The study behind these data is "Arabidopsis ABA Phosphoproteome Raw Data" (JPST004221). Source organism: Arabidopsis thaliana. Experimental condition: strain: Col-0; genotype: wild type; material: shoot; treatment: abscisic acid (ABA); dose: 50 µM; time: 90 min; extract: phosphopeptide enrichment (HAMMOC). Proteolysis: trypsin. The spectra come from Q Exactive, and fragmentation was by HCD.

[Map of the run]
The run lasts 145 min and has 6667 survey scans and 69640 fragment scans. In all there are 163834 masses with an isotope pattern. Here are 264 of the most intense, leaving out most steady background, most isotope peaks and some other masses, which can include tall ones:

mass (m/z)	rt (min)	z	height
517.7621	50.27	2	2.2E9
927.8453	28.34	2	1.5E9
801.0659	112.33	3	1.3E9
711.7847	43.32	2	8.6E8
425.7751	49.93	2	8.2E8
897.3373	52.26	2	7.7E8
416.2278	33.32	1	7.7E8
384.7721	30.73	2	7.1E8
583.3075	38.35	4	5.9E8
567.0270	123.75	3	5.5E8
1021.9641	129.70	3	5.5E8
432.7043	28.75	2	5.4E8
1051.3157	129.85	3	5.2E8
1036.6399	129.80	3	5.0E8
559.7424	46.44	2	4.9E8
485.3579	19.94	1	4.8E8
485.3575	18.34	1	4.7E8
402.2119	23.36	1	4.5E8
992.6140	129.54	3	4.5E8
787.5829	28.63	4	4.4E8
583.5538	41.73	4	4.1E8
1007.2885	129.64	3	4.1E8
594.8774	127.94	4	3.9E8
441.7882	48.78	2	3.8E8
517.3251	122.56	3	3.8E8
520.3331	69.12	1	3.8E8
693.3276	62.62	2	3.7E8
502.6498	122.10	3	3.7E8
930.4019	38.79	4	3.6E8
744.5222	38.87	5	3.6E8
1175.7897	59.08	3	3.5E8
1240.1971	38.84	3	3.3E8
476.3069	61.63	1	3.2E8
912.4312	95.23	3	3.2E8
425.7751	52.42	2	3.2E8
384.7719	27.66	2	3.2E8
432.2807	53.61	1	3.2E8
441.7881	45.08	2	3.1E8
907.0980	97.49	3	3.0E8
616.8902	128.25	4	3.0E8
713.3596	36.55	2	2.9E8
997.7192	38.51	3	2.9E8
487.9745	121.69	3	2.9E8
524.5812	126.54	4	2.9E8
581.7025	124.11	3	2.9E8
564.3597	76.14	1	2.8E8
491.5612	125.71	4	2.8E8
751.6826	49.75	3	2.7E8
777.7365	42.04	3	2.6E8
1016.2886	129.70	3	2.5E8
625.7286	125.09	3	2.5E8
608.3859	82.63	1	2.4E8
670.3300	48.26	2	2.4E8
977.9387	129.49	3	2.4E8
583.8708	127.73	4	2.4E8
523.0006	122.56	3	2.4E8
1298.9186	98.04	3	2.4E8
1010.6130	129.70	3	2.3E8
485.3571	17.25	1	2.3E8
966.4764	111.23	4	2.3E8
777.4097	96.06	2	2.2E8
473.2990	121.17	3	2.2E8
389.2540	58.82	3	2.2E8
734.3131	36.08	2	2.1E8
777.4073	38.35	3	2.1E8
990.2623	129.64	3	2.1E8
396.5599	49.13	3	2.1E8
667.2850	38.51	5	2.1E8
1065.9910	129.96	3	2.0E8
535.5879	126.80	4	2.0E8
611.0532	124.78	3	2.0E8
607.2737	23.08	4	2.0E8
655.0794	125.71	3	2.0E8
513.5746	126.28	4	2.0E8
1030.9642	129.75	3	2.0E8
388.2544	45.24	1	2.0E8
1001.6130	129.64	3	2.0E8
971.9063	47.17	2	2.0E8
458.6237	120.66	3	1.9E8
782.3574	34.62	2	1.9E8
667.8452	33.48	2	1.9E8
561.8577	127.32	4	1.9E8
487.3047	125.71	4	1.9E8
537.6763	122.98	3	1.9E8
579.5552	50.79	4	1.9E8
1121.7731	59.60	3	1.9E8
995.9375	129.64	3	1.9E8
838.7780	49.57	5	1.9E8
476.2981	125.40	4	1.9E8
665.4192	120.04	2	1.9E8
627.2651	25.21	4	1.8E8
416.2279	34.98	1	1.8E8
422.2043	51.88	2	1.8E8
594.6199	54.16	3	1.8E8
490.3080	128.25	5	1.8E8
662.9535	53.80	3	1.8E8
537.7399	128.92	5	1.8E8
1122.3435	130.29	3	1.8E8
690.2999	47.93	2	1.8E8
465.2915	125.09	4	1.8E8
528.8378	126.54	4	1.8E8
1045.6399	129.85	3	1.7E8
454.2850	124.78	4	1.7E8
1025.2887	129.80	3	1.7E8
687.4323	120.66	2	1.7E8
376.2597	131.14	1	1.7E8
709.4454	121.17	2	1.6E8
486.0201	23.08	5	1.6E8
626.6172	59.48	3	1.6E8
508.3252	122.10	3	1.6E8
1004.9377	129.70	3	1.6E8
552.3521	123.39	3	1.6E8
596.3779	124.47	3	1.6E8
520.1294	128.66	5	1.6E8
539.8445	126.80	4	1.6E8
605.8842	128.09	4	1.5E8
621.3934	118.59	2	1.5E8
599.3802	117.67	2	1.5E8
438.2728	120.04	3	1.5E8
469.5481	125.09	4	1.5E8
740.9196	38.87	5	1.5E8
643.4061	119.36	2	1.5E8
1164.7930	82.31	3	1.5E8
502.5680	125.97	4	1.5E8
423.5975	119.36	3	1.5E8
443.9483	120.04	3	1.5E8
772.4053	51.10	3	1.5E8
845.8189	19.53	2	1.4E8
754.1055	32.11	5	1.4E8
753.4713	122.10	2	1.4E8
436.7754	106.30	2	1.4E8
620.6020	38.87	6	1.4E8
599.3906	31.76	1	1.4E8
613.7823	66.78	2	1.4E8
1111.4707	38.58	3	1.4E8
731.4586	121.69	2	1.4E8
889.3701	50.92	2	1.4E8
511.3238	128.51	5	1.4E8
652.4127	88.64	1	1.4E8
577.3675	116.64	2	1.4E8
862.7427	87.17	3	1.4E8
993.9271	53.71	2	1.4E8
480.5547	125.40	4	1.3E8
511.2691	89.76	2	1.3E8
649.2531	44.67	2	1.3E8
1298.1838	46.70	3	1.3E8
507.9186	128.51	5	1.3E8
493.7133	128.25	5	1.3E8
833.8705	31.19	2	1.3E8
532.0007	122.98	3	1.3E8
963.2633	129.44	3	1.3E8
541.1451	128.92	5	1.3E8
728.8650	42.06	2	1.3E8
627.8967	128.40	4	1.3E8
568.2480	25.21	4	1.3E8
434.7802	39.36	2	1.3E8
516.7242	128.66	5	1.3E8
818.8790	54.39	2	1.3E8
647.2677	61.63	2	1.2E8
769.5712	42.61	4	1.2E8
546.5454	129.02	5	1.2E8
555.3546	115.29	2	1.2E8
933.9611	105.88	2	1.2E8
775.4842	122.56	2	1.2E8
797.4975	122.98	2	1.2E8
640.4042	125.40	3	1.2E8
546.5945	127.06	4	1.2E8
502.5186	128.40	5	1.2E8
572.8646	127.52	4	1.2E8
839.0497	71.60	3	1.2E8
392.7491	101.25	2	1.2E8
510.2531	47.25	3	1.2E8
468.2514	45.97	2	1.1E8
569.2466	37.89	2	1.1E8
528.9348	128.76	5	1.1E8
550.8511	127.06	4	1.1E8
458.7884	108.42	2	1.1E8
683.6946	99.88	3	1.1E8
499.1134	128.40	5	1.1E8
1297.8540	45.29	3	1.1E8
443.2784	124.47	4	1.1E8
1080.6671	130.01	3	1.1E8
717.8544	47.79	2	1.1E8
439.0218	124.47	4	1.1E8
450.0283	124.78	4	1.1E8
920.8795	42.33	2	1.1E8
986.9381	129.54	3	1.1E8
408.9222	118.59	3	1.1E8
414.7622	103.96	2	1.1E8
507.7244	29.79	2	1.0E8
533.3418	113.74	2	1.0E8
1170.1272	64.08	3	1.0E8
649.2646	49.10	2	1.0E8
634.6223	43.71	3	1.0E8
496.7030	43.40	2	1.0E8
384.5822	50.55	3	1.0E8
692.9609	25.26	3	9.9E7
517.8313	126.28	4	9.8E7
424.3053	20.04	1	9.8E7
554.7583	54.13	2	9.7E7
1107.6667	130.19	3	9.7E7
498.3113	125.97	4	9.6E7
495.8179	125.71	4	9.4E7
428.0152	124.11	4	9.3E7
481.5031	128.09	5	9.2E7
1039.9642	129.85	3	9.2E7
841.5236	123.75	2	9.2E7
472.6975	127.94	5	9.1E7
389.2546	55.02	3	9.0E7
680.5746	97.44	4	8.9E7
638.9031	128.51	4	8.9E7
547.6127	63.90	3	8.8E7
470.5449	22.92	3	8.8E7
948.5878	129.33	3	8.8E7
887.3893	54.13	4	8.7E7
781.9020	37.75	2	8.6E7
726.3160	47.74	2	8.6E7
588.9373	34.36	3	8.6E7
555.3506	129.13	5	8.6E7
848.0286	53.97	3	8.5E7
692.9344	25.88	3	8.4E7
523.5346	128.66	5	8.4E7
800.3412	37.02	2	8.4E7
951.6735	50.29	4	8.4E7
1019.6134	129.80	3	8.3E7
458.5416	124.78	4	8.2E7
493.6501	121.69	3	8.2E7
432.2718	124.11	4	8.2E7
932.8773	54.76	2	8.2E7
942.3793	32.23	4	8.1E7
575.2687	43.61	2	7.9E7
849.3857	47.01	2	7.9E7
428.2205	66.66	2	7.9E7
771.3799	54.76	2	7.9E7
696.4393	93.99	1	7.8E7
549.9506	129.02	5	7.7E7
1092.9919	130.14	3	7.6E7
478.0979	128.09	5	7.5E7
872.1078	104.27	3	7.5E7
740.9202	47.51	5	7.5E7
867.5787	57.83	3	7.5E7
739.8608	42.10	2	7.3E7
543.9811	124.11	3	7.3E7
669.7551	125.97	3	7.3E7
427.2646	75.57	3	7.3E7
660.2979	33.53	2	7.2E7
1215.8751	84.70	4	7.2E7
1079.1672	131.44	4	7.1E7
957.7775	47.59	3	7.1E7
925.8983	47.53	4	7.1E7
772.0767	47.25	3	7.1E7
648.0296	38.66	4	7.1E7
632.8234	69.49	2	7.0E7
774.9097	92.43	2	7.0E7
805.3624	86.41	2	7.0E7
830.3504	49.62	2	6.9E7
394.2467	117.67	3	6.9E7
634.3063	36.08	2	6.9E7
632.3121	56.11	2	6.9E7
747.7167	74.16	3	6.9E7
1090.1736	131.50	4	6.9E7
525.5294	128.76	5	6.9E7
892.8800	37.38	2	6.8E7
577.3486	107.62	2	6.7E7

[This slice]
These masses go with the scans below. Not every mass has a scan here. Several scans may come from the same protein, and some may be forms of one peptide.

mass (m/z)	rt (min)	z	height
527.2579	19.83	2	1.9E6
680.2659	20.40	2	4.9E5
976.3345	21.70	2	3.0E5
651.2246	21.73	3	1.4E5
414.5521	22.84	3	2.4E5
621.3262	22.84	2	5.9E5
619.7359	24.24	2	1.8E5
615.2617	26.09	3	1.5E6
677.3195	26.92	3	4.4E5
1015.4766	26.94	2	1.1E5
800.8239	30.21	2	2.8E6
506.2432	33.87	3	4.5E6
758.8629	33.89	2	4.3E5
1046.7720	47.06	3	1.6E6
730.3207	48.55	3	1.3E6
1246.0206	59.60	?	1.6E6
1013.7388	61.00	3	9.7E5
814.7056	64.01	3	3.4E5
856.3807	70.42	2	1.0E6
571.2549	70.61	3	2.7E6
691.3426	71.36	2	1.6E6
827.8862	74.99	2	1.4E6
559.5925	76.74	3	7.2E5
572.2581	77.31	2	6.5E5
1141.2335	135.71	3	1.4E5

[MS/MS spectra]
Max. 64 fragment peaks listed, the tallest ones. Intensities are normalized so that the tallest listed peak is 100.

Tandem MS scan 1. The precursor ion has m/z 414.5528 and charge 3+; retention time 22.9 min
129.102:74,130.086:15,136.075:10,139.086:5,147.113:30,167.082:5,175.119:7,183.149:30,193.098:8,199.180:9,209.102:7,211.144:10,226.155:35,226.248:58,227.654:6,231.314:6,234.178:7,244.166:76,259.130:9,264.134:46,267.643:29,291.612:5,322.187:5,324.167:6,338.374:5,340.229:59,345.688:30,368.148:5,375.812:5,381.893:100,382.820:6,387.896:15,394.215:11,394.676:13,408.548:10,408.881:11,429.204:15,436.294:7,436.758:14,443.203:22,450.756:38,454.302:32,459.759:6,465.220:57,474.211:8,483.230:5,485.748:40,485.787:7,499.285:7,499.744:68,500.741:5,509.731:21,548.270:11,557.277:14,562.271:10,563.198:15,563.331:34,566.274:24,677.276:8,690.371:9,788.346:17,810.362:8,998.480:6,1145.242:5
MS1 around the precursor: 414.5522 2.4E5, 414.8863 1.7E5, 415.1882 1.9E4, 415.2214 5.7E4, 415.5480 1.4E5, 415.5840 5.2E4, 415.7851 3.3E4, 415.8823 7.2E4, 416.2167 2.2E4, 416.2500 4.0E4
Best candidate: [Gln->pyro-Glu]-QRQS[Phospho]PKPIPK
Confidence: 98%
Could also be: nothing close
Ions assigned:
381.893 precursor-H3PO4(3+)
244.166 y2
129.102 y1-H2O
499.744 b8(2+)
340.229 y6(2+)
465.220 b4-H3PO4
450.756 b8-H3PO4(2+)
226.155 y2-H2O
454.302 y4
345.688 b6-H3PO4(2+)
183.149 internal PI-CO
147.113 y1
443.203 b7(2+)
788.346 b6
130.086 y1-NH3
563.198 b4
394.676 b6(2+)
548.270 b9(2+)
408.881 precursor-H2O(3+) iso1
394.215 b7-H3PO4(2+)
211.144 internal PI
562.271 b5-H3PO4
408.548 precursor-H2O(3+)
690.371 b6-H3PO4
499.285 b9-H3PO4(2+)
436.294 y4-H2O
998.480 b8
227.654 y4(2+)

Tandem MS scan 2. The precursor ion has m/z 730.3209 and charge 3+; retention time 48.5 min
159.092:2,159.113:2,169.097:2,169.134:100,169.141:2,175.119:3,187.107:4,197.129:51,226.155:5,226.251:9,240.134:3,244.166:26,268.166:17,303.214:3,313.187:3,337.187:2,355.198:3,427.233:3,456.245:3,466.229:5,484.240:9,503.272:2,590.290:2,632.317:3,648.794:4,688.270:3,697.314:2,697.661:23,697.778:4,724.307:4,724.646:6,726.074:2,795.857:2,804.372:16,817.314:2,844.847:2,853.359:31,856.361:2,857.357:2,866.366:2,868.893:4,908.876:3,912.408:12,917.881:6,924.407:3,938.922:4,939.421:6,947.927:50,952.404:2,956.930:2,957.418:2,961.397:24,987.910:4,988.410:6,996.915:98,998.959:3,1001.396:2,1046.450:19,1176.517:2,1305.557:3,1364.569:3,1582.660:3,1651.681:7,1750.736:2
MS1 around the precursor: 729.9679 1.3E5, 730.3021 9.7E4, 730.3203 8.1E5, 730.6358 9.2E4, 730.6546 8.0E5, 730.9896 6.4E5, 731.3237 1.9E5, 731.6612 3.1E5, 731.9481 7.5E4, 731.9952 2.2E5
Best candidate: PVASEPVDREYEEYNS[Phospho]PK
Confidence: 99%
Could also be: nothing close
Ions assigned:
169.134 a2
996.915 y16(2+)
197.129 b2
947.927 y16-H3PO4(2+)
853.359 y13(2+)
244.166 y2
961.397 y15(2+)
697.661 precursor-H3PO4(3+)
1046.450 y17(2+)
268.166 b3
804.372 y13-H3PO4(2+)
912.408 y15-H3PO4(2+)
484.240 b5
724.646 precursor-NH3(3+)
917.881 y14(2+)
988.410 y16-NH3(2+)
466.229 b5-H2O
226.155 y2-H2O
868.893 y14-H3PO4(2+)
697.778 y10(2+)
987.910 y16-H2O(2+)
648.794 y10-H3PO4(2+)
355.198 b4
688.270 y5
313.187 y3-H3PO4
427.233 y4-H3PO4
924.407 b16-H3PO4(2+)
908.876 y14-H2O(2+)
456.245 a5
817.314 y6
337.187 b4-H2O
590.290 y5-H3PO4
844.847 y13-NH3(2+)

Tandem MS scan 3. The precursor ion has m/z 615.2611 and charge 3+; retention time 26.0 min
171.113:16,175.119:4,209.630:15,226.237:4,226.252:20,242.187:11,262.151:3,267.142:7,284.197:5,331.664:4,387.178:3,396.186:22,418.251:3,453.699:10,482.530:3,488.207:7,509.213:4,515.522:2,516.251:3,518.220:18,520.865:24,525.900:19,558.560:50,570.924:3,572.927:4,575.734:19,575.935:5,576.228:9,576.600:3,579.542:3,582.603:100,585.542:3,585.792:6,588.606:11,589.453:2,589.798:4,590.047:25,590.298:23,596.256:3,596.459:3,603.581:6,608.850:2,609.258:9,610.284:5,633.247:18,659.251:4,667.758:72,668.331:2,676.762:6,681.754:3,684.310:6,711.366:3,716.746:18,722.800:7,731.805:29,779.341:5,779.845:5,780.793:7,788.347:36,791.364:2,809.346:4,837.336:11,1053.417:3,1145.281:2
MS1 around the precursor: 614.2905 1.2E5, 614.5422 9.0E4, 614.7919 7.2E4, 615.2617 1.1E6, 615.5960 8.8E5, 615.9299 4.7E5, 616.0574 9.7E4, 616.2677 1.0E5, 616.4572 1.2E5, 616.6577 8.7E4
Best candidate: GILKS[Phospho]DDEDEEDRSR
Confidence: 99%
Could also be: nothing close
Ions assigned:
582.603 precursor-H3PO4(3+)
667.758 y11-H3PO4(2+)
558.560 y13(3+)
788.347 y13-H3PO4(2+)
731.805 y12-H3PO4(2+)
520.865 y12(3+)
396.186 y6(2+)
575.734 y9(2+)
518.220 y8(2+)
716.746 y11(2+)
633.247 y10(2+)
171.113 b2
209.630 y3(2+)
837.336 y13(2+)
242.187 internal LK
453.699 y7(2+)
609.258 precursor-H2O(3+)
488.207 internal EDRS
267.142 y4(2+)
780.793 y12(2+)
284.197 b3
331.664 y5(2+)
809.346 b7
175.119 y1
509.213 y8-H2O(2+)
387.178 y6-H2O(2+)
418.251 y3
262.151 y2
596.256 y14(3+)
1053.417 b9
516.251 y4-NH3
711.366 b7-H3PO4
791.364 y6

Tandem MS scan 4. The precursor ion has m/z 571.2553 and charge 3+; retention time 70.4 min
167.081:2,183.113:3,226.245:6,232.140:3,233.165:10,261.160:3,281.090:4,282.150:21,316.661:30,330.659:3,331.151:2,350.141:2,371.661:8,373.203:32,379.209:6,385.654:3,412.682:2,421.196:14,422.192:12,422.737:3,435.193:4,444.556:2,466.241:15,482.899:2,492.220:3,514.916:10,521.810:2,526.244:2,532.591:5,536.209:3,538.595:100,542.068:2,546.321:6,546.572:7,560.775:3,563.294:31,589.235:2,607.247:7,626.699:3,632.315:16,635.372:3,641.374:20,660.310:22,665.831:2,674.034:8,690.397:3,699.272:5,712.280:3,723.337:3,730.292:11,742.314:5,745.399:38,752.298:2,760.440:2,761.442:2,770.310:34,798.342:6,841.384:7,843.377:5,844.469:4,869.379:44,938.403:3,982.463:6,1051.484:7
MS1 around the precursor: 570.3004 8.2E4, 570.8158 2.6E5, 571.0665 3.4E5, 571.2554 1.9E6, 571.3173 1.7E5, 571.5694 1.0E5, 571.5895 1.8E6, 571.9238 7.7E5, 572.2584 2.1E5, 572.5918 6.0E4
Best candidate: APDHADYVIS[Phospho]PSFGR
Confidence: 99%
Could also be: nothing close
Ions assigned:
538.595 precursor-H3PO4(3+)
869.379 b8
745.399 y7-H3PO4
770.310 b7
373.203 y7-H3PO4(2+)
563.294 y5
316.661 y6-H3PO4(2+)
282.150 y5(2+)
632.315 y6-H3PO4
466.241 y4
422.192 y7(2+)
730.292 y6
607.247 b6
1051.484 b10-H3PO4
841.384 a8
982.463 b9
379.209 y3
843.377 y7
742.314 a7
699.272 internal PDHADY
435.193 b8(2+)
844.469 y8-H3PO4
281.090 internal IS[Phospho]
723.337 y13-H3PO4(2+)
422.737 y8-H3PO4(2+)
712.280 y6-H2O
232.140 y2
492.220 b5
536.209 internal PDHAD
665.831 y12-H3PO4(2+)
752.298 b7-H2O
589.235 b6-H2O
526.244 b10-H3PO4(2+)

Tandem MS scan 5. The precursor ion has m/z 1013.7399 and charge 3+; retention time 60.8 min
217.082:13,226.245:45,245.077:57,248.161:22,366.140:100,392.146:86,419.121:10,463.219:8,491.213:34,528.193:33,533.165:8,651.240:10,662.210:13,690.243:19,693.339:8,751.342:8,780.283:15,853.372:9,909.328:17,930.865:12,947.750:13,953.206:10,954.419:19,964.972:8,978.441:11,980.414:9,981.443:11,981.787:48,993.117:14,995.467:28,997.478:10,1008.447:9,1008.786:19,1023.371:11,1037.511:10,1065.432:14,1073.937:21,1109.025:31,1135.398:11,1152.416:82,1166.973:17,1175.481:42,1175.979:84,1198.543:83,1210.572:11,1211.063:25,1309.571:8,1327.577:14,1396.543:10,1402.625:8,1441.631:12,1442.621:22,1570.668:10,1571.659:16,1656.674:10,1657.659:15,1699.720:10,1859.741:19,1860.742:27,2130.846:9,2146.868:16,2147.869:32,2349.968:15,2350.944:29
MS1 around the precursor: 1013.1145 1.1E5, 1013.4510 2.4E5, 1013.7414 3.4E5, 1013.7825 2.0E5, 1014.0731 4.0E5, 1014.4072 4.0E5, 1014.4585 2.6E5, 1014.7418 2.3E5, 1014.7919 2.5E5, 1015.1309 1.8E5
Best candidate: unknown

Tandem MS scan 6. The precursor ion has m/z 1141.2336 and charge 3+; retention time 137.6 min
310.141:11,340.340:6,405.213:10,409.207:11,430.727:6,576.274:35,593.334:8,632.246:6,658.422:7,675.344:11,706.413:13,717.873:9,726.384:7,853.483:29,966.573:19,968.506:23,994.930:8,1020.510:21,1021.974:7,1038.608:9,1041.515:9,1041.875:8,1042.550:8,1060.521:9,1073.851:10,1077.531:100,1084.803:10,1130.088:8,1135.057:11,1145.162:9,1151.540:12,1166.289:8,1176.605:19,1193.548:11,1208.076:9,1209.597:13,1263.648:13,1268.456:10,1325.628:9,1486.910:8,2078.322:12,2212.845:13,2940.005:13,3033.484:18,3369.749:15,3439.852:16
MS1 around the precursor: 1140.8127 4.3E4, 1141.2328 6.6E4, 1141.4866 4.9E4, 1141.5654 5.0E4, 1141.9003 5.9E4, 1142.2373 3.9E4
Best candidate: unknown

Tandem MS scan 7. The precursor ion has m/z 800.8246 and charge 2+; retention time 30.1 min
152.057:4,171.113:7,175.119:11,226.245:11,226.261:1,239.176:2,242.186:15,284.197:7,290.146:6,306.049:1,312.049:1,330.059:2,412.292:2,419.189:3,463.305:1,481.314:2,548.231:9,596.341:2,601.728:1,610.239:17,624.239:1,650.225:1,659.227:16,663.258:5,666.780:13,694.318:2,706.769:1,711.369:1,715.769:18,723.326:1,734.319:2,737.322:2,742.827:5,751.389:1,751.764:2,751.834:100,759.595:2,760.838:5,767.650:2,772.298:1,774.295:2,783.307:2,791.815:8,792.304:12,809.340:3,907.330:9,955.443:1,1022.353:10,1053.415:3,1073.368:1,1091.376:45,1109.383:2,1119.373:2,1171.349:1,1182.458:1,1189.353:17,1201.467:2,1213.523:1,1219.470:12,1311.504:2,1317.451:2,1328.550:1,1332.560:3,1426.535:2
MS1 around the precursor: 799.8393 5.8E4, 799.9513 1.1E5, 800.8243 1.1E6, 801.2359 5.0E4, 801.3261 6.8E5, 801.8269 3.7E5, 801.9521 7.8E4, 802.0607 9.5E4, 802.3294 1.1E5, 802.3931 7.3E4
Relative to scan 3, the neutral mass is about 243.13 Da lighter. Recurring here: that scan's b2, b3, b7, b9 and y1. Moved by the same mass, divided by the ion's charge: that scan's y6 to 548.231 (y4 here), y12(2+) to 659.227 (y10(2+) here), y13(2+) to 715.769 (y11(2+) here).
Best candidate: GILKS[Phospho]DDEDEEDR
Confidence: 99%
Could also be: nothing close
Ions assigned:
751.834 precursor-H3PO4(2+)
1091.376 y9-H3PO4
715.769 y11(2+)
1189.353 y9
610.239 y10-H3PO4(2+)
659.227 y10(2+)
242.186 internal LK
666.780 y11-H3PO4(2+)
1219.470 y10-H3PO4
792.304 y6
175.119 y1
1022.353 y8
548.231 y4
907.330 y7
791.815 precursor-H2O(2+)
171.113 b2
284.197 b3
290.146 y2
663.258 y5
419.189 y3
1332.560 y11-H3PO4
809.340 b7
1053.415 b9
412.292 b4
481.314 b5-H3PO4
596.341 b6-H3PO4
694.318 b6
1426.535 b12
774.295 y6-H2O
1317.451 y10
1311.504 b11
1182.458 b10
955.443 b9-H3PO4
1171.349 y9-H2O
706.769 y11-H2O(2+)
711.369 b7-H3PO4
1328.550 b12-H3PO4
1213.523 b11-H3PO4
723.326 y12-H3PO4(2+)
650.225 y10-H2O(2+)

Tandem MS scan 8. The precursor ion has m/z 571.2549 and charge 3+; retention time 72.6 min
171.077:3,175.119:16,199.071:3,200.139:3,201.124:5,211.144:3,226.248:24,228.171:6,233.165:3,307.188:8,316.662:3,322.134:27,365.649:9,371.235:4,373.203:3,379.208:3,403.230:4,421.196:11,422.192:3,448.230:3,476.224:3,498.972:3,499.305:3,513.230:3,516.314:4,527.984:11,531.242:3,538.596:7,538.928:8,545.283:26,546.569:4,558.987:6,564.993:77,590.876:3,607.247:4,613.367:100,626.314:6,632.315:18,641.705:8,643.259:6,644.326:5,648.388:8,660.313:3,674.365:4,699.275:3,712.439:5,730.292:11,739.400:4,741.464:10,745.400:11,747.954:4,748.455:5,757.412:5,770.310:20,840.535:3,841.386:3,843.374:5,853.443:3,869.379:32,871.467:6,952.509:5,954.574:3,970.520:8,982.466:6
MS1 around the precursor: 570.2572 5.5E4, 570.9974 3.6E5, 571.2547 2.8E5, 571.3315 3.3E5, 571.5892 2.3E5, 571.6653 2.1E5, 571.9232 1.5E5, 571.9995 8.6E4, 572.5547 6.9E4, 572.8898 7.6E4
The same precursor as scan 4, but 2 min later. A modification may sit on another residue here, which would move the fragments between the two sites. The peaks in common include scan 4's b6, b7, b8, b9, y3, y6, y7 and y7(2+).
Best candidate: APDHADYVISPS[Phospho]FGR
Confidence: 99%
Could also be: nothing close
Ions assigned:
869.379 b8
322.134 y5(2+)
545.283 y5-H3PO4
770.310 b7
632.315 y6-H3PO4
175.119 y1
745.400 y7-H3PO4
730.292 y6
365.649 y6(2+)
538.928 precursor-H3PO4(3+) iso1
538.596 precursor-H3PO4(3+)
982.466 b9
643.259 y5
843.374 y7
607.247 b6
373.203 y7-H3PO4(2+)
699.275 internal PDHADY
379.208 y3
841.386 a8
316.662 y6-H3PO4(2+)
448.230 y4-H3PO4
422.192 y7(2+)
Apparently also in the isolation window: ESAKDIINVKPLIDR (3+, m/z 571.00): y3 403.230, y4 516.314, b5 531.242, y5 613.367, b6 644.326, y6 741.464, b7 757.412, y7 840.535, y8 954.574, b9 970.520

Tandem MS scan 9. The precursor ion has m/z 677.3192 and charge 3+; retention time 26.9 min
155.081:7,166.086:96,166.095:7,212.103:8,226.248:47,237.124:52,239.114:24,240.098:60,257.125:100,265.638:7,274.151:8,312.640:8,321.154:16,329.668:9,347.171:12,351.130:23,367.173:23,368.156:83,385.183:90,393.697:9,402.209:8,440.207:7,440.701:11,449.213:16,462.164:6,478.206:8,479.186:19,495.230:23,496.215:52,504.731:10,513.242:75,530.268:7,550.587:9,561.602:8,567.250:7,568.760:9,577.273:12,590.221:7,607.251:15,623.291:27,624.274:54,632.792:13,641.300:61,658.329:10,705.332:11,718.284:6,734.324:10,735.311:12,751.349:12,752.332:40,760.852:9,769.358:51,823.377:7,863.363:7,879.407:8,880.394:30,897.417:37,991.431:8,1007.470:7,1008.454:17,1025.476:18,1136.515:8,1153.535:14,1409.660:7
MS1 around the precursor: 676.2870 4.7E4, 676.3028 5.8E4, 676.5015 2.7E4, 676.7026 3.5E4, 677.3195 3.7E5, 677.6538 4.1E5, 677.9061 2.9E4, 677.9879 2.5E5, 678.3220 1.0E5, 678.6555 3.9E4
Best candidate: QQQQQQQQQQQQQQAF
Confidence: 99%
Could also be: nothing close
Ions assigned:
257.125 b2
166.086 y1
385.183 b3
368.156 b3-NH3
513.242 b4
641.300 b5
240.098 b2-NH3
624.274 b5-NH3
237.124 y2
496.215 b4-NH3
769.358 b6
752.332 b6-NH3
897.417 b7
880.394 b7-NH3
623.291 b5-H2O
239.114 b2-H2O
495.230 b4-H2O
367.173 b3-H2O
1025.476 b8
1008.454 b8-NH3
1153.535 b9
347.171 y3-H2O
751.349 b6-H2O
879.407 b7-H2O
1136.515 b9-NH3
1409.660 b11
1007.470 b8-H2O

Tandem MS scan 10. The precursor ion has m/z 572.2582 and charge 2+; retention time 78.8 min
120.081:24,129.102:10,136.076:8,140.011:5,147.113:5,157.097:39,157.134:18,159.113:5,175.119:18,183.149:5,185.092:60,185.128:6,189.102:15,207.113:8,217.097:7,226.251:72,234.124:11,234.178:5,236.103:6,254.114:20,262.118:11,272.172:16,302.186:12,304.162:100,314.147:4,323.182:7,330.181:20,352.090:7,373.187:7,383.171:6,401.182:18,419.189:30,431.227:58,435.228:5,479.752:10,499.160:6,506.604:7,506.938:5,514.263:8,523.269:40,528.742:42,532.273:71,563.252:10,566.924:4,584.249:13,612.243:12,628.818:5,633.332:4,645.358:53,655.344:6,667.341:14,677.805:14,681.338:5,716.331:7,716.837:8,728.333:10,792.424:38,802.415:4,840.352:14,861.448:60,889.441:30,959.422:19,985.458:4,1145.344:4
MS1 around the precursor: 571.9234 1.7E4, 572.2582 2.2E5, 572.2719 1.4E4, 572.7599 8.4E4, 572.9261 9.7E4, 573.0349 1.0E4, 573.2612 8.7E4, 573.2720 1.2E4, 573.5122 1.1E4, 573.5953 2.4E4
Best candidate: SPS[Phospho]FILDER
Confidence: 99%
Could also be: nothing close
Ions assigned:
304.162 y2
532.273 y4
185.092 b2
861.448 y7-H3PO4
431.227 y7-H3PO4(2+)
645.358 y5
528.742 y8(2+)
523.269 precursor-H3PO4(2+)
157.097 a2
792.424 y6
419.189 y3
120.081 F immonium
254.114 b3-H3PO4
959.422 y7
175.119 y1
401.182 b4-H3PO4
840.352 b7
584.249 a5
612.243 b5
563.252 precursor-H2O(2+)
479.752 y8-H3PO4(2+)
514.263 b5-H3PO4
323.182 y5(2+)
352.090 b3
499.160 b4

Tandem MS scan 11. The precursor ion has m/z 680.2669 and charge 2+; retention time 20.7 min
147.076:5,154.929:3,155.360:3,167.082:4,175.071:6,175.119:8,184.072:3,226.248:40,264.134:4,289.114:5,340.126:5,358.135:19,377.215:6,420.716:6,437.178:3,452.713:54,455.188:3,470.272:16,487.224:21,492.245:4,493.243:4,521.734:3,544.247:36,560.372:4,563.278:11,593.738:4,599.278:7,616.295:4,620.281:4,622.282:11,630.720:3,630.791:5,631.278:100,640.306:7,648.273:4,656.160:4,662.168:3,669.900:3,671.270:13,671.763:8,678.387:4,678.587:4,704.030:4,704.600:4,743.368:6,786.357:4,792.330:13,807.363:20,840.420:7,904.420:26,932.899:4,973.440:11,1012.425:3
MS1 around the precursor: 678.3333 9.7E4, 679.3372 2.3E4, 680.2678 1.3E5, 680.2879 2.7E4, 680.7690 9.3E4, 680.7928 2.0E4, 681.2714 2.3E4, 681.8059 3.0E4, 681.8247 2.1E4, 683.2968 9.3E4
Best candidate: SSNS[Phospho]PPM[Oxidation]ADTTR
Confidence: 99%
Could also be: nothing close
Ions assigned:
631.278 precursor-H3PO4(2+)
452.713 y8(2+)
544.247 y10-H3PO4(2+)
904.420 y8
487.224 y9-H3PO4(2+)
807.363 y7
358.135 b4-H3PO4
973.440 y9-H3PO4
563.278 y5
175.119 y1
840.420 y8-CH4SO
377.215 y3
420.716 y8-CH4SO(2+)
175.071 b2
743.368 y7-CH4SO
147.076 a2
289.114 b3
492.245 y4
455.188 b5-H3PO4

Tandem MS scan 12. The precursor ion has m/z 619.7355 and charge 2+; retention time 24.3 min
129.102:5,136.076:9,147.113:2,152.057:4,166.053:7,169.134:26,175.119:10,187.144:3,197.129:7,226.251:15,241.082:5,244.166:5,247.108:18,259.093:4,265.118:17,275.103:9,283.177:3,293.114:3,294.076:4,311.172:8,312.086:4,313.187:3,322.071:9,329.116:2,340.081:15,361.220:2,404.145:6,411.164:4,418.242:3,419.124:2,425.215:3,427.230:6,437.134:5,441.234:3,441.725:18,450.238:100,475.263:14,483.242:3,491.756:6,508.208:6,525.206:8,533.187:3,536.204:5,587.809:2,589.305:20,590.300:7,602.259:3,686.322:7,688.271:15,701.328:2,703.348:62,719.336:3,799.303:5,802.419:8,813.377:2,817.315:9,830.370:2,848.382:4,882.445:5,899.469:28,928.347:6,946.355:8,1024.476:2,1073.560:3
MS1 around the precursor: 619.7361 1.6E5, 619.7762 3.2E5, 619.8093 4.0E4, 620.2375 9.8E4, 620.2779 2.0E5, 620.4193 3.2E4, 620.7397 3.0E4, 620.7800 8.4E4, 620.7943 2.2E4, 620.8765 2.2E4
Compared with scan 2, this peptide measures about 950.48 Da lighter. The peaks in common include that scan's y2, y5 and y6.
Best candidate: EYEEYNS[Phospho]PK
Confidence: 99%
Could also be: nothing close
Ions assigned:
265.118 a2
688.271 y5
817.315 y6
136.076 Y immonium
275.103 b2-H2O
946.355 y7
525.206 y4
590.300 y5-H3PO4
427.230 y4-H3PO4
928.347 y7-H2O
404.145 b3-H2O
244.166 y2
799.303 y6-H2O
129.102 y1-H2O
848.382 y7-H3PO4
411.164 y3
293.114 b2
719.336 y6-H3PO4
533.187 b4-H2O
313.187 y3-H3PO4
147.113 y1

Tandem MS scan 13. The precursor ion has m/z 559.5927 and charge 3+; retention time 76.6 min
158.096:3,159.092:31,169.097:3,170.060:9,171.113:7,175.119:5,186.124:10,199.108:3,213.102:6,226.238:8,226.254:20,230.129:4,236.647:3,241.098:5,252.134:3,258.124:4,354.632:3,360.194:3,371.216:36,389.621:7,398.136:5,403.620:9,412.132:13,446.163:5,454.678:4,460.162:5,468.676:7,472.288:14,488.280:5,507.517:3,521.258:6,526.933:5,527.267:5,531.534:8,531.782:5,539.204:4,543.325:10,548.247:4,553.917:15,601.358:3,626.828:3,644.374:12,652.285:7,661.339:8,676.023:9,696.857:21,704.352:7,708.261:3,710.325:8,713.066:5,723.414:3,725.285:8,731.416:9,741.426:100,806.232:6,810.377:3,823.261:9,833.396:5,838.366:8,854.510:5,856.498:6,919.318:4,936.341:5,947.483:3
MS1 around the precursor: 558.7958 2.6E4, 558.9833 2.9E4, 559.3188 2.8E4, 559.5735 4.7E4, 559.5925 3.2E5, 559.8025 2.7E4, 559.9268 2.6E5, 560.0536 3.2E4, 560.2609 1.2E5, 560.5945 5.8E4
Best candidate: WAS[Phospho]C[Carbamidomethyl]THIPTAPSLR
Confidence: 90%
Could also be: WASC[Carbamidomethyl]T[Phospho]HIPTAPSLR (5%)
Ions assigned (top candidate):
741.426 y7
371.216 y7(2+)
159.092 W immonium
696.857 y13-H3PO4(2+)
553.917 precursor-NH3(3+)
472.288 y4
412.132 b6(2+)
644.374 y6
543.325 y5
823.261 b6
838.366 b7-H3PO4
710.325 y12(2+)
661.339 y12-H3PO4(2+)
725.285 b6-H3PO4
468.676 b7(2+)
171.113 internal PT-CO
936.341 b7
527.267 precursor-H3PO4(3+) iso1
175.119 y1
854.510 y8
526.933 precursor-H3PO4(3+)
230.129 a2
258.124 b2
626.828 y11(2+)
169.097 internal AP
199.108 internal PT
236.647 y4(2+)
723.414 y7-H2O

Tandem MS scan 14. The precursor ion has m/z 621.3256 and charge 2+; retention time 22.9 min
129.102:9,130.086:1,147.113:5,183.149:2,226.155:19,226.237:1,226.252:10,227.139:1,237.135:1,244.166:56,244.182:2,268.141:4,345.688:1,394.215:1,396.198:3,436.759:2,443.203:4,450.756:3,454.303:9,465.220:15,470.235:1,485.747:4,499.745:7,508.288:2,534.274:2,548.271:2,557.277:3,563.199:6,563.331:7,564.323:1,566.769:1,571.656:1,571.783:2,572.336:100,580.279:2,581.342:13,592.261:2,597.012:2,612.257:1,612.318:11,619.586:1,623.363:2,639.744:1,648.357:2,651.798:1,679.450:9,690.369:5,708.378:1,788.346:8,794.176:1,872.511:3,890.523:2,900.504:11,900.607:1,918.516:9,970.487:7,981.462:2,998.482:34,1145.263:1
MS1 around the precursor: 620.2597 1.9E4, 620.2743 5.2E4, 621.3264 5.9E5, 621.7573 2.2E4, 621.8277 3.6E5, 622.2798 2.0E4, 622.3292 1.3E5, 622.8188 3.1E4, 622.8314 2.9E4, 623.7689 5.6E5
Same neutral mass as scan 1, at another charge and at about the same time. Shared peaks include that scan's b6, b7(2+), b8, b8(2+), b9(2+), y1, y2 and y4.
Best candidate: [Gln->pyro-Glu]-QRQS[Phospho]PKPIPK
Confidence: 99%
Could also be: nothing close
Ions assigned:
572.336 precursor-H3PO4(2+)
244.166 y2
998.482 b8
226.155 y2-H2O
465.220 b4-H3PO4
612.318 precursor-H2O(2+)
900.504 b8-H3PO4
129.102 y1-H2O
454.303 y4
679.450 y6
788.346 b6
970.487 a8
499.745 b8(2+)
563.199 b4
690.369 b6-H3PO4
147.113 y1
268.141 b2
443.203 b7(2+)
396.198 b3
450.756 b8-H3PO4(2+)
981.462 b8-NH3
548.271 b9(2+)
345.688 b6-H3PO4(2+)
394.215 b7-H3PO4(2+)
130.086 y1-NH3
227.139 y2-NH3

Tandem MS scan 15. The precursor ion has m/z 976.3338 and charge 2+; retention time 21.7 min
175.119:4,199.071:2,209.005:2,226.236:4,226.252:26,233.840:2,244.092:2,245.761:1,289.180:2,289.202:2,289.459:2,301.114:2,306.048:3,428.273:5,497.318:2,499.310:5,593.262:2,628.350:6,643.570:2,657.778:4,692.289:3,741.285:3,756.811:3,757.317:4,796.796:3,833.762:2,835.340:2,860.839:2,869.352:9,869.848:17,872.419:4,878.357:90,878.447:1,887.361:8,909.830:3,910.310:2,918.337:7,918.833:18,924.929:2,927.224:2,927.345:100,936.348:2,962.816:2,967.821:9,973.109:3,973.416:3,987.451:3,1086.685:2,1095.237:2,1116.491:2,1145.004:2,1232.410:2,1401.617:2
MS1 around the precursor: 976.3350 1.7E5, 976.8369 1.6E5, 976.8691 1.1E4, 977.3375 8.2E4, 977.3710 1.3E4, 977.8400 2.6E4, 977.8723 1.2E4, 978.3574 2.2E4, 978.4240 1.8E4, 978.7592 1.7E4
Best candidate: NEES[Phospho]ES[Phospho]EDEDEAPRR
Confidence: 99%
Could also be: nothing close
Ions assigned:
927.345 precursor-H3PO4(2+)
967.821 precursor-NH3(2+)
628.350 y5
428.273 y3
499.310 y4
657.778 y11-H3PO4(2+)
175.119 y1
872.419 y7
741.285 y12-H3PO4(2+)
987.451 y8
593.262 y10-H3PO4(2+)
244.092 b2
910.310 y14-H2O(2+)
1116.491 y9

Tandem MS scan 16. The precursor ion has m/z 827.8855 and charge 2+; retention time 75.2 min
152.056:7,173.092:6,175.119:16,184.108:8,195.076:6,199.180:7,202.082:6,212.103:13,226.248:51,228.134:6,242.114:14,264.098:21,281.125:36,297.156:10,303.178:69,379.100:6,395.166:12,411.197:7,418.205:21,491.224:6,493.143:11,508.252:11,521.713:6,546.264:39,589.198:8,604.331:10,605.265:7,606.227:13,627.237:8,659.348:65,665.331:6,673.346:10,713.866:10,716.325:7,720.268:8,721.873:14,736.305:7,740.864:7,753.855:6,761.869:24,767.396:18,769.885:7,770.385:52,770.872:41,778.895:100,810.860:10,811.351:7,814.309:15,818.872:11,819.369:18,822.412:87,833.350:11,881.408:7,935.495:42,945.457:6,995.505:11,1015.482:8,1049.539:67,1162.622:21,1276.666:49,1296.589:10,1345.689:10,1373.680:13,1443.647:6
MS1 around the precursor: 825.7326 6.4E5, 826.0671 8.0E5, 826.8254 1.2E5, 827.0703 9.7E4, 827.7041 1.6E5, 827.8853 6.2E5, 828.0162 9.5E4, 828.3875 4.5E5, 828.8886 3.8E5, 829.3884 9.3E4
Best candidate: NPS[Phospho]NLNLYLQDQR
Confidence: 99%
Could also be: nothing close
Ions assigned:
778.895 precursor-H3PO4(2+)
822.412 y6
303.178 y2
1049.539 y8
659.348 y5
1276.666 y10
935.495 y7
546.264 y4
281.125 b3-H3PO4
418.205 y3
1162.622 y9
819.369 precursor-NH3(2+)
175.119 y1
721.873 y12-H3PO4(2+)
606.227 b5
212.103 b2
395.166 b4-H3PO4
833.350 b7
493.143 b4
818.872 precursor-H2O(2+)
508.252 b5-H3PO4
673.346 y11-H3PO4(2+)
1345.689 y11-H3PO4
589.198 b5-NH3
184.108 a2
720.268 b6
379.100 b3
228.134 internal NL
195.076 b2-NH3

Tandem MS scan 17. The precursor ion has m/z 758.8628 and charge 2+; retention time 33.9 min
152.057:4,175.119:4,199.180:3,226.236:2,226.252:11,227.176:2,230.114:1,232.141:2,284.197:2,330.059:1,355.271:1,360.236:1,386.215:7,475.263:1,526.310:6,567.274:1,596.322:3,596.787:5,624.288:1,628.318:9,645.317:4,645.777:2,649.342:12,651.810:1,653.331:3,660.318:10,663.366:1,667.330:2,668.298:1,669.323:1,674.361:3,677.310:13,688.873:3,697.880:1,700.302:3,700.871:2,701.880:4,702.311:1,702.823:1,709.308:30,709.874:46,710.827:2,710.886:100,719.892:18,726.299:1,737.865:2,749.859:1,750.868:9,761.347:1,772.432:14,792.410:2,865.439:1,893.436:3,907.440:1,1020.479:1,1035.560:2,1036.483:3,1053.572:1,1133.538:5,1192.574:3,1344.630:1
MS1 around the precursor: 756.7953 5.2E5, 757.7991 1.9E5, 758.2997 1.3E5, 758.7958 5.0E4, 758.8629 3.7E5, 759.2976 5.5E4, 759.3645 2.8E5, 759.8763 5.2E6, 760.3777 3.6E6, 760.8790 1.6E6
Best candidate: LLGVEDEHPS[Phospho]KGR
Confidence: 99%
Could also be: nothing close
Ions assigned:
709.874 precursor-H3PO4(2+)
526.310 y5-H3PO4
596.787 y11-H3PO4(2+)
175.119 y1
893.436 b8
653.331 y12-H3PO4(2+)
199.180 a2
1192.574 y11-H3PO4
1036.483 y9-H3PO4
284.197 b3
645.777 y11(2+)
227.176 b2
232.141 y2
792.410 y7-H3PO4
663.366 y6-H3PO4
749.859 precursor-H2O(2+)
907.440 y8-H3PO4
865.439 a8
761.347 y6
624.288 y5
360.236 y3

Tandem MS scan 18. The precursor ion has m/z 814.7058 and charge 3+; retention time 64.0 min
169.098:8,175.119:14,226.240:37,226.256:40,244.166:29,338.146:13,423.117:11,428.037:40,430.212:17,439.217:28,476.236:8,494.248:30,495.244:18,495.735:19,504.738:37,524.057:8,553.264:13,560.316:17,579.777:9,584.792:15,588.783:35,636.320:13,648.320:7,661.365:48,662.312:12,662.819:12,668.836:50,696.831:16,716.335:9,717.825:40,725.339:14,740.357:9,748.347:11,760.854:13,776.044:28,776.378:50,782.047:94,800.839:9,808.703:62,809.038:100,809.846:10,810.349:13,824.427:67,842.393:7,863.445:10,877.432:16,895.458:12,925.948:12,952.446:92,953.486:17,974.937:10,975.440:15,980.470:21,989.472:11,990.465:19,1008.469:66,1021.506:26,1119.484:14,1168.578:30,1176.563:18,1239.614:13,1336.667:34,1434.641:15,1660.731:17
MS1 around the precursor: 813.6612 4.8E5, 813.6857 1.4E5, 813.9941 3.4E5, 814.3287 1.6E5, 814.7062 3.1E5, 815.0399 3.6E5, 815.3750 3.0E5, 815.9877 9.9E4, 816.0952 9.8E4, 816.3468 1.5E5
Best candidate: EAHRPGTQMPAFS[Phospho]GAYTSAQVR
Confidence: 99%
Could also be: nothing close
Ions assigned:
809.038 precursor-NH3(3+)
782.047 precursor-H3PO4(3+)
824.427 y7
1008.469 b9
808.703 precursor-H2O(3+)
668.836 y13-H3PO4(2+)
661.365 y6
717.825 y13(2+)
504.738 b9(2+)
588.783 b11(2+)
1336.667 y13-H3PO4
494.248 b4
1168.578 y11-H3PO4
439.217 b8(2+)
1021.506 y10-H3PO4
980.470 a9
495.735 b9-H2O(2+)
990.465 b9-H2O
1176.563 b11
430.212 b8-H2O(2+)
560.316 y5
696.831 b13-H3PO4(2+)
877.432 b8
975.440 y18(2+) iso1
584.792 y11-H3PO4(2+)
1434.641 y13
175.119 y1
1119.484 y10
725.339 b14-H3PO4(2+)
338.146 b3
760.854 b15-H3PO4(2+)
810.349 b15(2+) iso1
553.264 b10(2+)
1239.614 y12-H3PO4
662.819 b12(2+) iso1
662.312 b12(2+)
895.458 y8
925.948 y18-H3PO4(2+)
809.846 b15(2+)
974.937 y18(2+)
800.839 b15-H2O(2+)
579.777 b11-H2O(2+)
476.236 b4-H2O
169.098 internal PA
842.393 b16-H3PO4(2+)
648.320 b6

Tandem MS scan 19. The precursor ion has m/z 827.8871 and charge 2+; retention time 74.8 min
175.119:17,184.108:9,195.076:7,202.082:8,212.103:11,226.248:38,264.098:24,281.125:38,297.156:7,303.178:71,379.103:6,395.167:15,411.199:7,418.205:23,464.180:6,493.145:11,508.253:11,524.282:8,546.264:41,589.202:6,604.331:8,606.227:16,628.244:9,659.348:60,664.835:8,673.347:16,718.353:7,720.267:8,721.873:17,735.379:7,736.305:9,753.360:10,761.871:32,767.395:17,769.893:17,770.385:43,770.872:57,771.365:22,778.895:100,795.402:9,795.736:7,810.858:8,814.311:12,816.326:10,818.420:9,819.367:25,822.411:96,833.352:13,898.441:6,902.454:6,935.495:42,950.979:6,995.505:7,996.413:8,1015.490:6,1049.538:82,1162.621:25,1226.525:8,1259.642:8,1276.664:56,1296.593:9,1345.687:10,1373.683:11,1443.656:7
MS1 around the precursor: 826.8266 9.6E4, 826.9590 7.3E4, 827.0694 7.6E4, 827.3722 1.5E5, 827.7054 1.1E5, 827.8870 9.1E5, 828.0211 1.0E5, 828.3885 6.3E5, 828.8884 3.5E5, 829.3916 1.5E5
The same precursor as scan 16 and at about the same time. Shared peaks include scan 16's y3, y4, y5, y6, y7, y8, y9 and y10.
Best candidate: NPS[Phospho]NLNLYLQDQR
Confidence: 99%
Could also be: nothing close
Ions assigned:
778.895 precursor-H3PO4(2+)
822.411 y6
1049.538 y8
303.178 y2
659.348 y5
1276.664 y10
935.495 y7
546.264 y4
281.125 b3-H3PO4
819.367 precursor-NH3(2+)
1162.621 y9
418.205 y3
721.873 y12-H3PO4(2+)
175.119 y1
673.347 y11-H3PO4(2+)
606.227 b5
395.167 b4-H3PO4
833.352 b7
212.103 b2
493.145 b4
508.253 b5-H3PO4
1345.687 y11-H3PO4
816.326 b7-NH3
184.108 a2
996.413 b8
720.267 b6
1259.642 y10-NH3
195.076 b2-NH3
735.379 b7-H3PO4
1443.656 y11
898.441 b8-H3PO4
379.103 b3
589.202 b5-NH3

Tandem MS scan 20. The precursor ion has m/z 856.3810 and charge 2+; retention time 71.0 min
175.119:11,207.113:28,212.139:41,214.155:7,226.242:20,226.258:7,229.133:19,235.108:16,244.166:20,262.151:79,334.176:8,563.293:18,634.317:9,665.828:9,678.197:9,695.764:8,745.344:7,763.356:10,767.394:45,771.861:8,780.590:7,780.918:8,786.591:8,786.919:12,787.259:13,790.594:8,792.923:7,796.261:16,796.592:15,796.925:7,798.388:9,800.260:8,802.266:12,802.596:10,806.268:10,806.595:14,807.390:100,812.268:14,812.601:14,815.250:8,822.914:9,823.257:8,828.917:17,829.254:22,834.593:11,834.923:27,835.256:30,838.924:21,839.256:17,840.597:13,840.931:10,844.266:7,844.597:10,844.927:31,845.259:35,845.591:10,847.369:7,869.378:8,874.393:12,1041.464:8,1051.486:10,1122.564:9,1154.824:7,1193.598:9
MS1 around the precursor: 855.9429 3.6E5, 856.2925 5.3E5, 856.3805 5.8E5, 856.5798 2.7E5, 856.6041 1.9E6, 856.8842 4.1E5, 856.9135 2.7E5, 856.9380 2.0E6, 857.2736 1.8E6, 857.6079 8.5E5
Best candidate: APDHADYVIS[Phospho]PSFGR
Confidence: 99%
Could also be: nothing close
Ions assigned:
807.390 precursor-H3PO4(2+)
563.293 y5
175.119 y1
1051.486 b10-H3PO4
1193.598 y11-H3PO4
665.828 y12-H3PO4(2+)
1122.564 y10-H3PO4
771.861 y14-H3PO4(2+)
869.378 b8
847.369 precursor-H2O(2+)

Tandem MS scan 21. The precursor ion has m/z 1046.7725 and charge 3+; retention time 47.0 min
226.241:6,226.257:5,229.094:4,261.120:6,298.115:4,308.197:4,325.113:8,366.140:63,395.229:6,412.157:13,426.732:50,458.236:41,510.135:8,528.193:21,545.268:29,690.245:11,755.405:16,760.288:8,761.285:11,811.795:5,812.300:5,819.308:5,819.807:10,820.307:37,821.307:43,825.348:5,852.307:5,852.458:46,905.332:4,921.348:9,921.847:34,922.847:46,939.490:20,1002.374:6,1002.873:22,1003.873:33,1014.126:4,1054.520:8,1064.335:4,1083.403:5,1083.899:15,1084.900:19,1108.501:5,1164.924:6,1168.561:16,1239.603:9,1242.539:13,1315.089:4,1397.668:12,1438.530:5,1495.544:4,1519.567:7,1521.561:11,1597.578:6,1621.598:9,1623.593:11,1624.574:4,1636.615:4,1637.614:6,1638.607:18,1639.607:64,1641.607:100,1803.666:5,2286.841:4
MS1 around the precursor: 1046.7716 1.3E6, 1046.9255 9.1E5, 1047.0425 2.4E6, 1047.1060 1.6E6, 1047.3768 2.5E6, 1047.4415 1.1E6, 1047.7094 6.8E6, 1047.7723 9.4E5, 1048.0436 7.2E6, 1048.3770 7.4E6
Best candidate: NNS[Phospho]NPNTTGGGGGGGSSSSAGTANDSPPLSPADR
Confidence: 85%
Could also be: nothing close
Ions assigned:
426.732 y8(2+)
852.458 y8
458.236 y4
545.268 y5
939.490 y9
755.405 y7
1168.561 y11
412.157 b4-H3PO4
1397.668 y14
1239.603 y12
1054.520 y10
510.135 b4
395.229 internal SPPL
825.348 b8-H3PO4
1108.501 y26(2+)
229.094 b2
298.115 b3-H3PO4
308.197 internal PPL
1315.089 y30(2+)
2286.841 b26

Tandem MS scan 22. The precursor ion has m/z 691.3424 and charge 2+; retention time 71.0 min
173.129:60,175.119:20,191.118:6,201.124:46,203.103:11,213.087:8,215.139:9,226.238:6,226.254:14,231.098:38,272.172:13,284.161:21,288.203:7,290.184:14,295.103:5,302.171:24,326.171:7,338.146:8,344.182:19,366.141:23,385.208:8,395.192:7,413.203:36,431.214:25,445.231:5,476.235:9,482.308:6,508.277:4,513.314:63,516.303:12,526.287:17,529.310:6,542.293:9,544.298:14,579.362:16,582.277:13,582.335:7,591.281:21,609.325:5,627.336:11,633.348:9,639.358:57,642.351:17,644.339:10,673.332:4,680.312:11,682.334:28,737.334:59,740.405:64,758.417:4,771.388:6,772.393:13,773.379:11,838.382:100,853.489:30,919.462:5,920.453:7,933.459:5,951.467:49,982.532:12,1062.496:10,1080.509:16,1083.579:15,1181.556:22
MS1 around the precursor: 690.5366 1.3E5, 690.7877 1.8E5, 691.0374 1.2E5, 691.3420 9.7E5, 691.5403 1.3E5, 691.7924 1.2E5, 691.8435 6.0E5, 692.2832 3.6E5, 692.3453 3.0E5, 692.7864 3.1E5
Best candidate: SLTELTGS[Phospho]PQLR
Confidence: 99%
Could also be: nothing close
Ions assigned:
838.382 y7
740.405 y7-H3PO4
513.314 y4
173.129 a2
737.334 y6
639.358 y6-H3PO4
951.467 y8
201.124 b2
231.098 internal TE
413.203 b4-H2O
853.489 y8-H3PO4
682.334 precursor-H2O(2+)
431.214 b4
302.171 b3
1181.556 y10
591.281 y10(2+)
284.161 b3-H2O
175.119 y1
344.182 internal LTE
642.351 precursor-H3PO4(2+)
526.287 b5-H2O
1080.509 y9
1083.579 y10-H3PO4
544.298 b5
582.277 y10-H2O(2+)
516.303 a5
982.532 y9-H3PO4
203.103 internal TE-CO
680.312 y5
627.336 b6-H2O
1062.496 y9-H2O
215.139 internal LT
476.235 y8(2+)
542.293 y10-H3PO4(2+)
213.087 internal TE-H2O
288.203 y2
326.171 internal LTE-H2O
582.335 y5-H3PO4
771.388 b8-H3PO4
933.459 y8-H2O
445.231 internal TELT

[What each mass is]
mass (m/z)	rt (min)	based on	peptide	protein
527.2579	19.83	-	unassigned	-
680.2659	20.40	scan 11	SSNS[Phospho]PPM[Oxidation]ADTTR	Translation initiation factor eIF2B subunit alpha (A0A1P8AVS2)
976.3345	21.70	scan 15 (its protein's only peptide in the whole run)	NEES[Phospho]ES[Phospho]EDEDEAPRR	CPSF30 (rests on one peptide)
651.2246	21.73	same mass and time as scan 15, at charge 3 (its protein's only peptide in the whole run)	NEES[Phospho]ES[Phospho]EDEDEAPRR	CPSF30 (rests on one peptide)
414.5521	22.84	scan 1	[Gln->pyro-Glu]-QRQS[Phospho]PKPIPK	hypothetical protein (A0A178UX01)
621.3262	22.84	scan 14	[Gln->pyro-Glu]-QRQS[Phospho]PKPIPK	hypothetical protein (A0A178UX01)
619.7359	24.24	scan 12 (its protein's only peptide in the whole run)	EYEEYNS[Phospho]PK	LIR1 (rests on one peptide)
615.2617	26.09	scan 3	GILKS[Phospho]DDEDEEDRSR	RH31
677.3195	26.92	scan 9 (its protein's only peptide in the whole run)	QQQQQQQQQQQQQQAF	SWI3C (rests on one peptide)
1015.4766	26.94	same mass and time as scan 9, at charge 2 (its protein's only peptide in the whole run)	QQQQQQQQQQQQQQAF	SWI3C (rests on one peptide)
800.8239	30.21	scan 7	GILKS[Phospho]DDEDEEDR	RH31
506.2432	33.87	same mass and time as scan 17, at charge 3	LLGVEDEHPS[Phospho]KGR	hypothetical protein (A0A178UX01)
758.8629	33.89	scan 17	LLGVEDEHPS[Phospho]KGR	hypothetical protein (A0A178UX01)
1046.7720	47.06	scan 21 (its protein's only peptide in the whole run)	NNS[Phospho]NPNTTGGGGGGGSSSSAGTANDSPPLSPADR	BLH4 (rests on one peptide)
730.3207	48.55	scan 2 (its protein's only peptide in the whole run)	PVASEPVDREYEEYNS[Phospho]PK	LIR1 (rests on one peptide)
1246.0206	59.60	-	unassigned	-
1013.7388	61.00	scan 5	unassigned	-
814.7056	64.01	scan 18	EAHRPGTQMPAFS[Phospho]GAYTSAQVR	hypothetical protein (A0A178UX01)
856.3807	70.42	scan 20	APDHADYVIS[Phospho]PSFGR	INVB
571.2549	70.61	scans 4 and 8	APDHADYVIS[Phospho]PSFGR	INVB
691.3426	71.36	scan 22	SLTELTGS[Phospho]PQLR	INVB
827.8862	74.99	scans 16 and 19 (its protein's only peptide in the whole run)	NPS[Phospho]NLNLYLQDQR	HOP2 (rests on one peptide)
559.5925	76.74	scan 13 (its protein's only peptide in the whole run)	WAS[Phospho]C[Carbamidomethyl]THIPTAPSLR (site uncertain)	non-specific serine/threonine protein kinase (A0A5S9U1E4) (rests on one peptide)
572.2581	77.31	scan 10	SPS[Phospho]FILDER	Translation initiation factor eIF2B subunit alpha (A0A1P8AVS2)
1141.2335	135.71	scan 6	unassigned	-

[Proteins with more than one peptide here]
- Scans 1, 14, 17 and 18: 3 peptides of hypothetical protein (At4g37100, A0A178UX01). These scans cover residues 433-454, 540-549 and 644-656 of its 896 residues.
- Scans 2 and 12: 2 peptides of Light-regulated protein 1, chloroplastic (LIR1, Q96500). These scans cover residues 99-116 of its 141 residues.
- Scans 3 and 7: 2 peptides of DEAD-box ATP-dependent RNA helicase 31 (RH31, Q9FFQ1). These scans cover residues 99-113 of its 716 residues.
- Scans 4, 8, 20 and 22: 2 peptides of Probable alkaline/neutral invertase B (INVB, Q9SW48). These scans cover residues 55-66 and 74-88 of its 571 residues.
- Scans 10 and 11: 2 peptides of Translation initiation factor eIF2B subunit alpha (At1g72340, A0A1P8AVS2). These scans cover residues 32-40 and 42-53 of its 409 residues.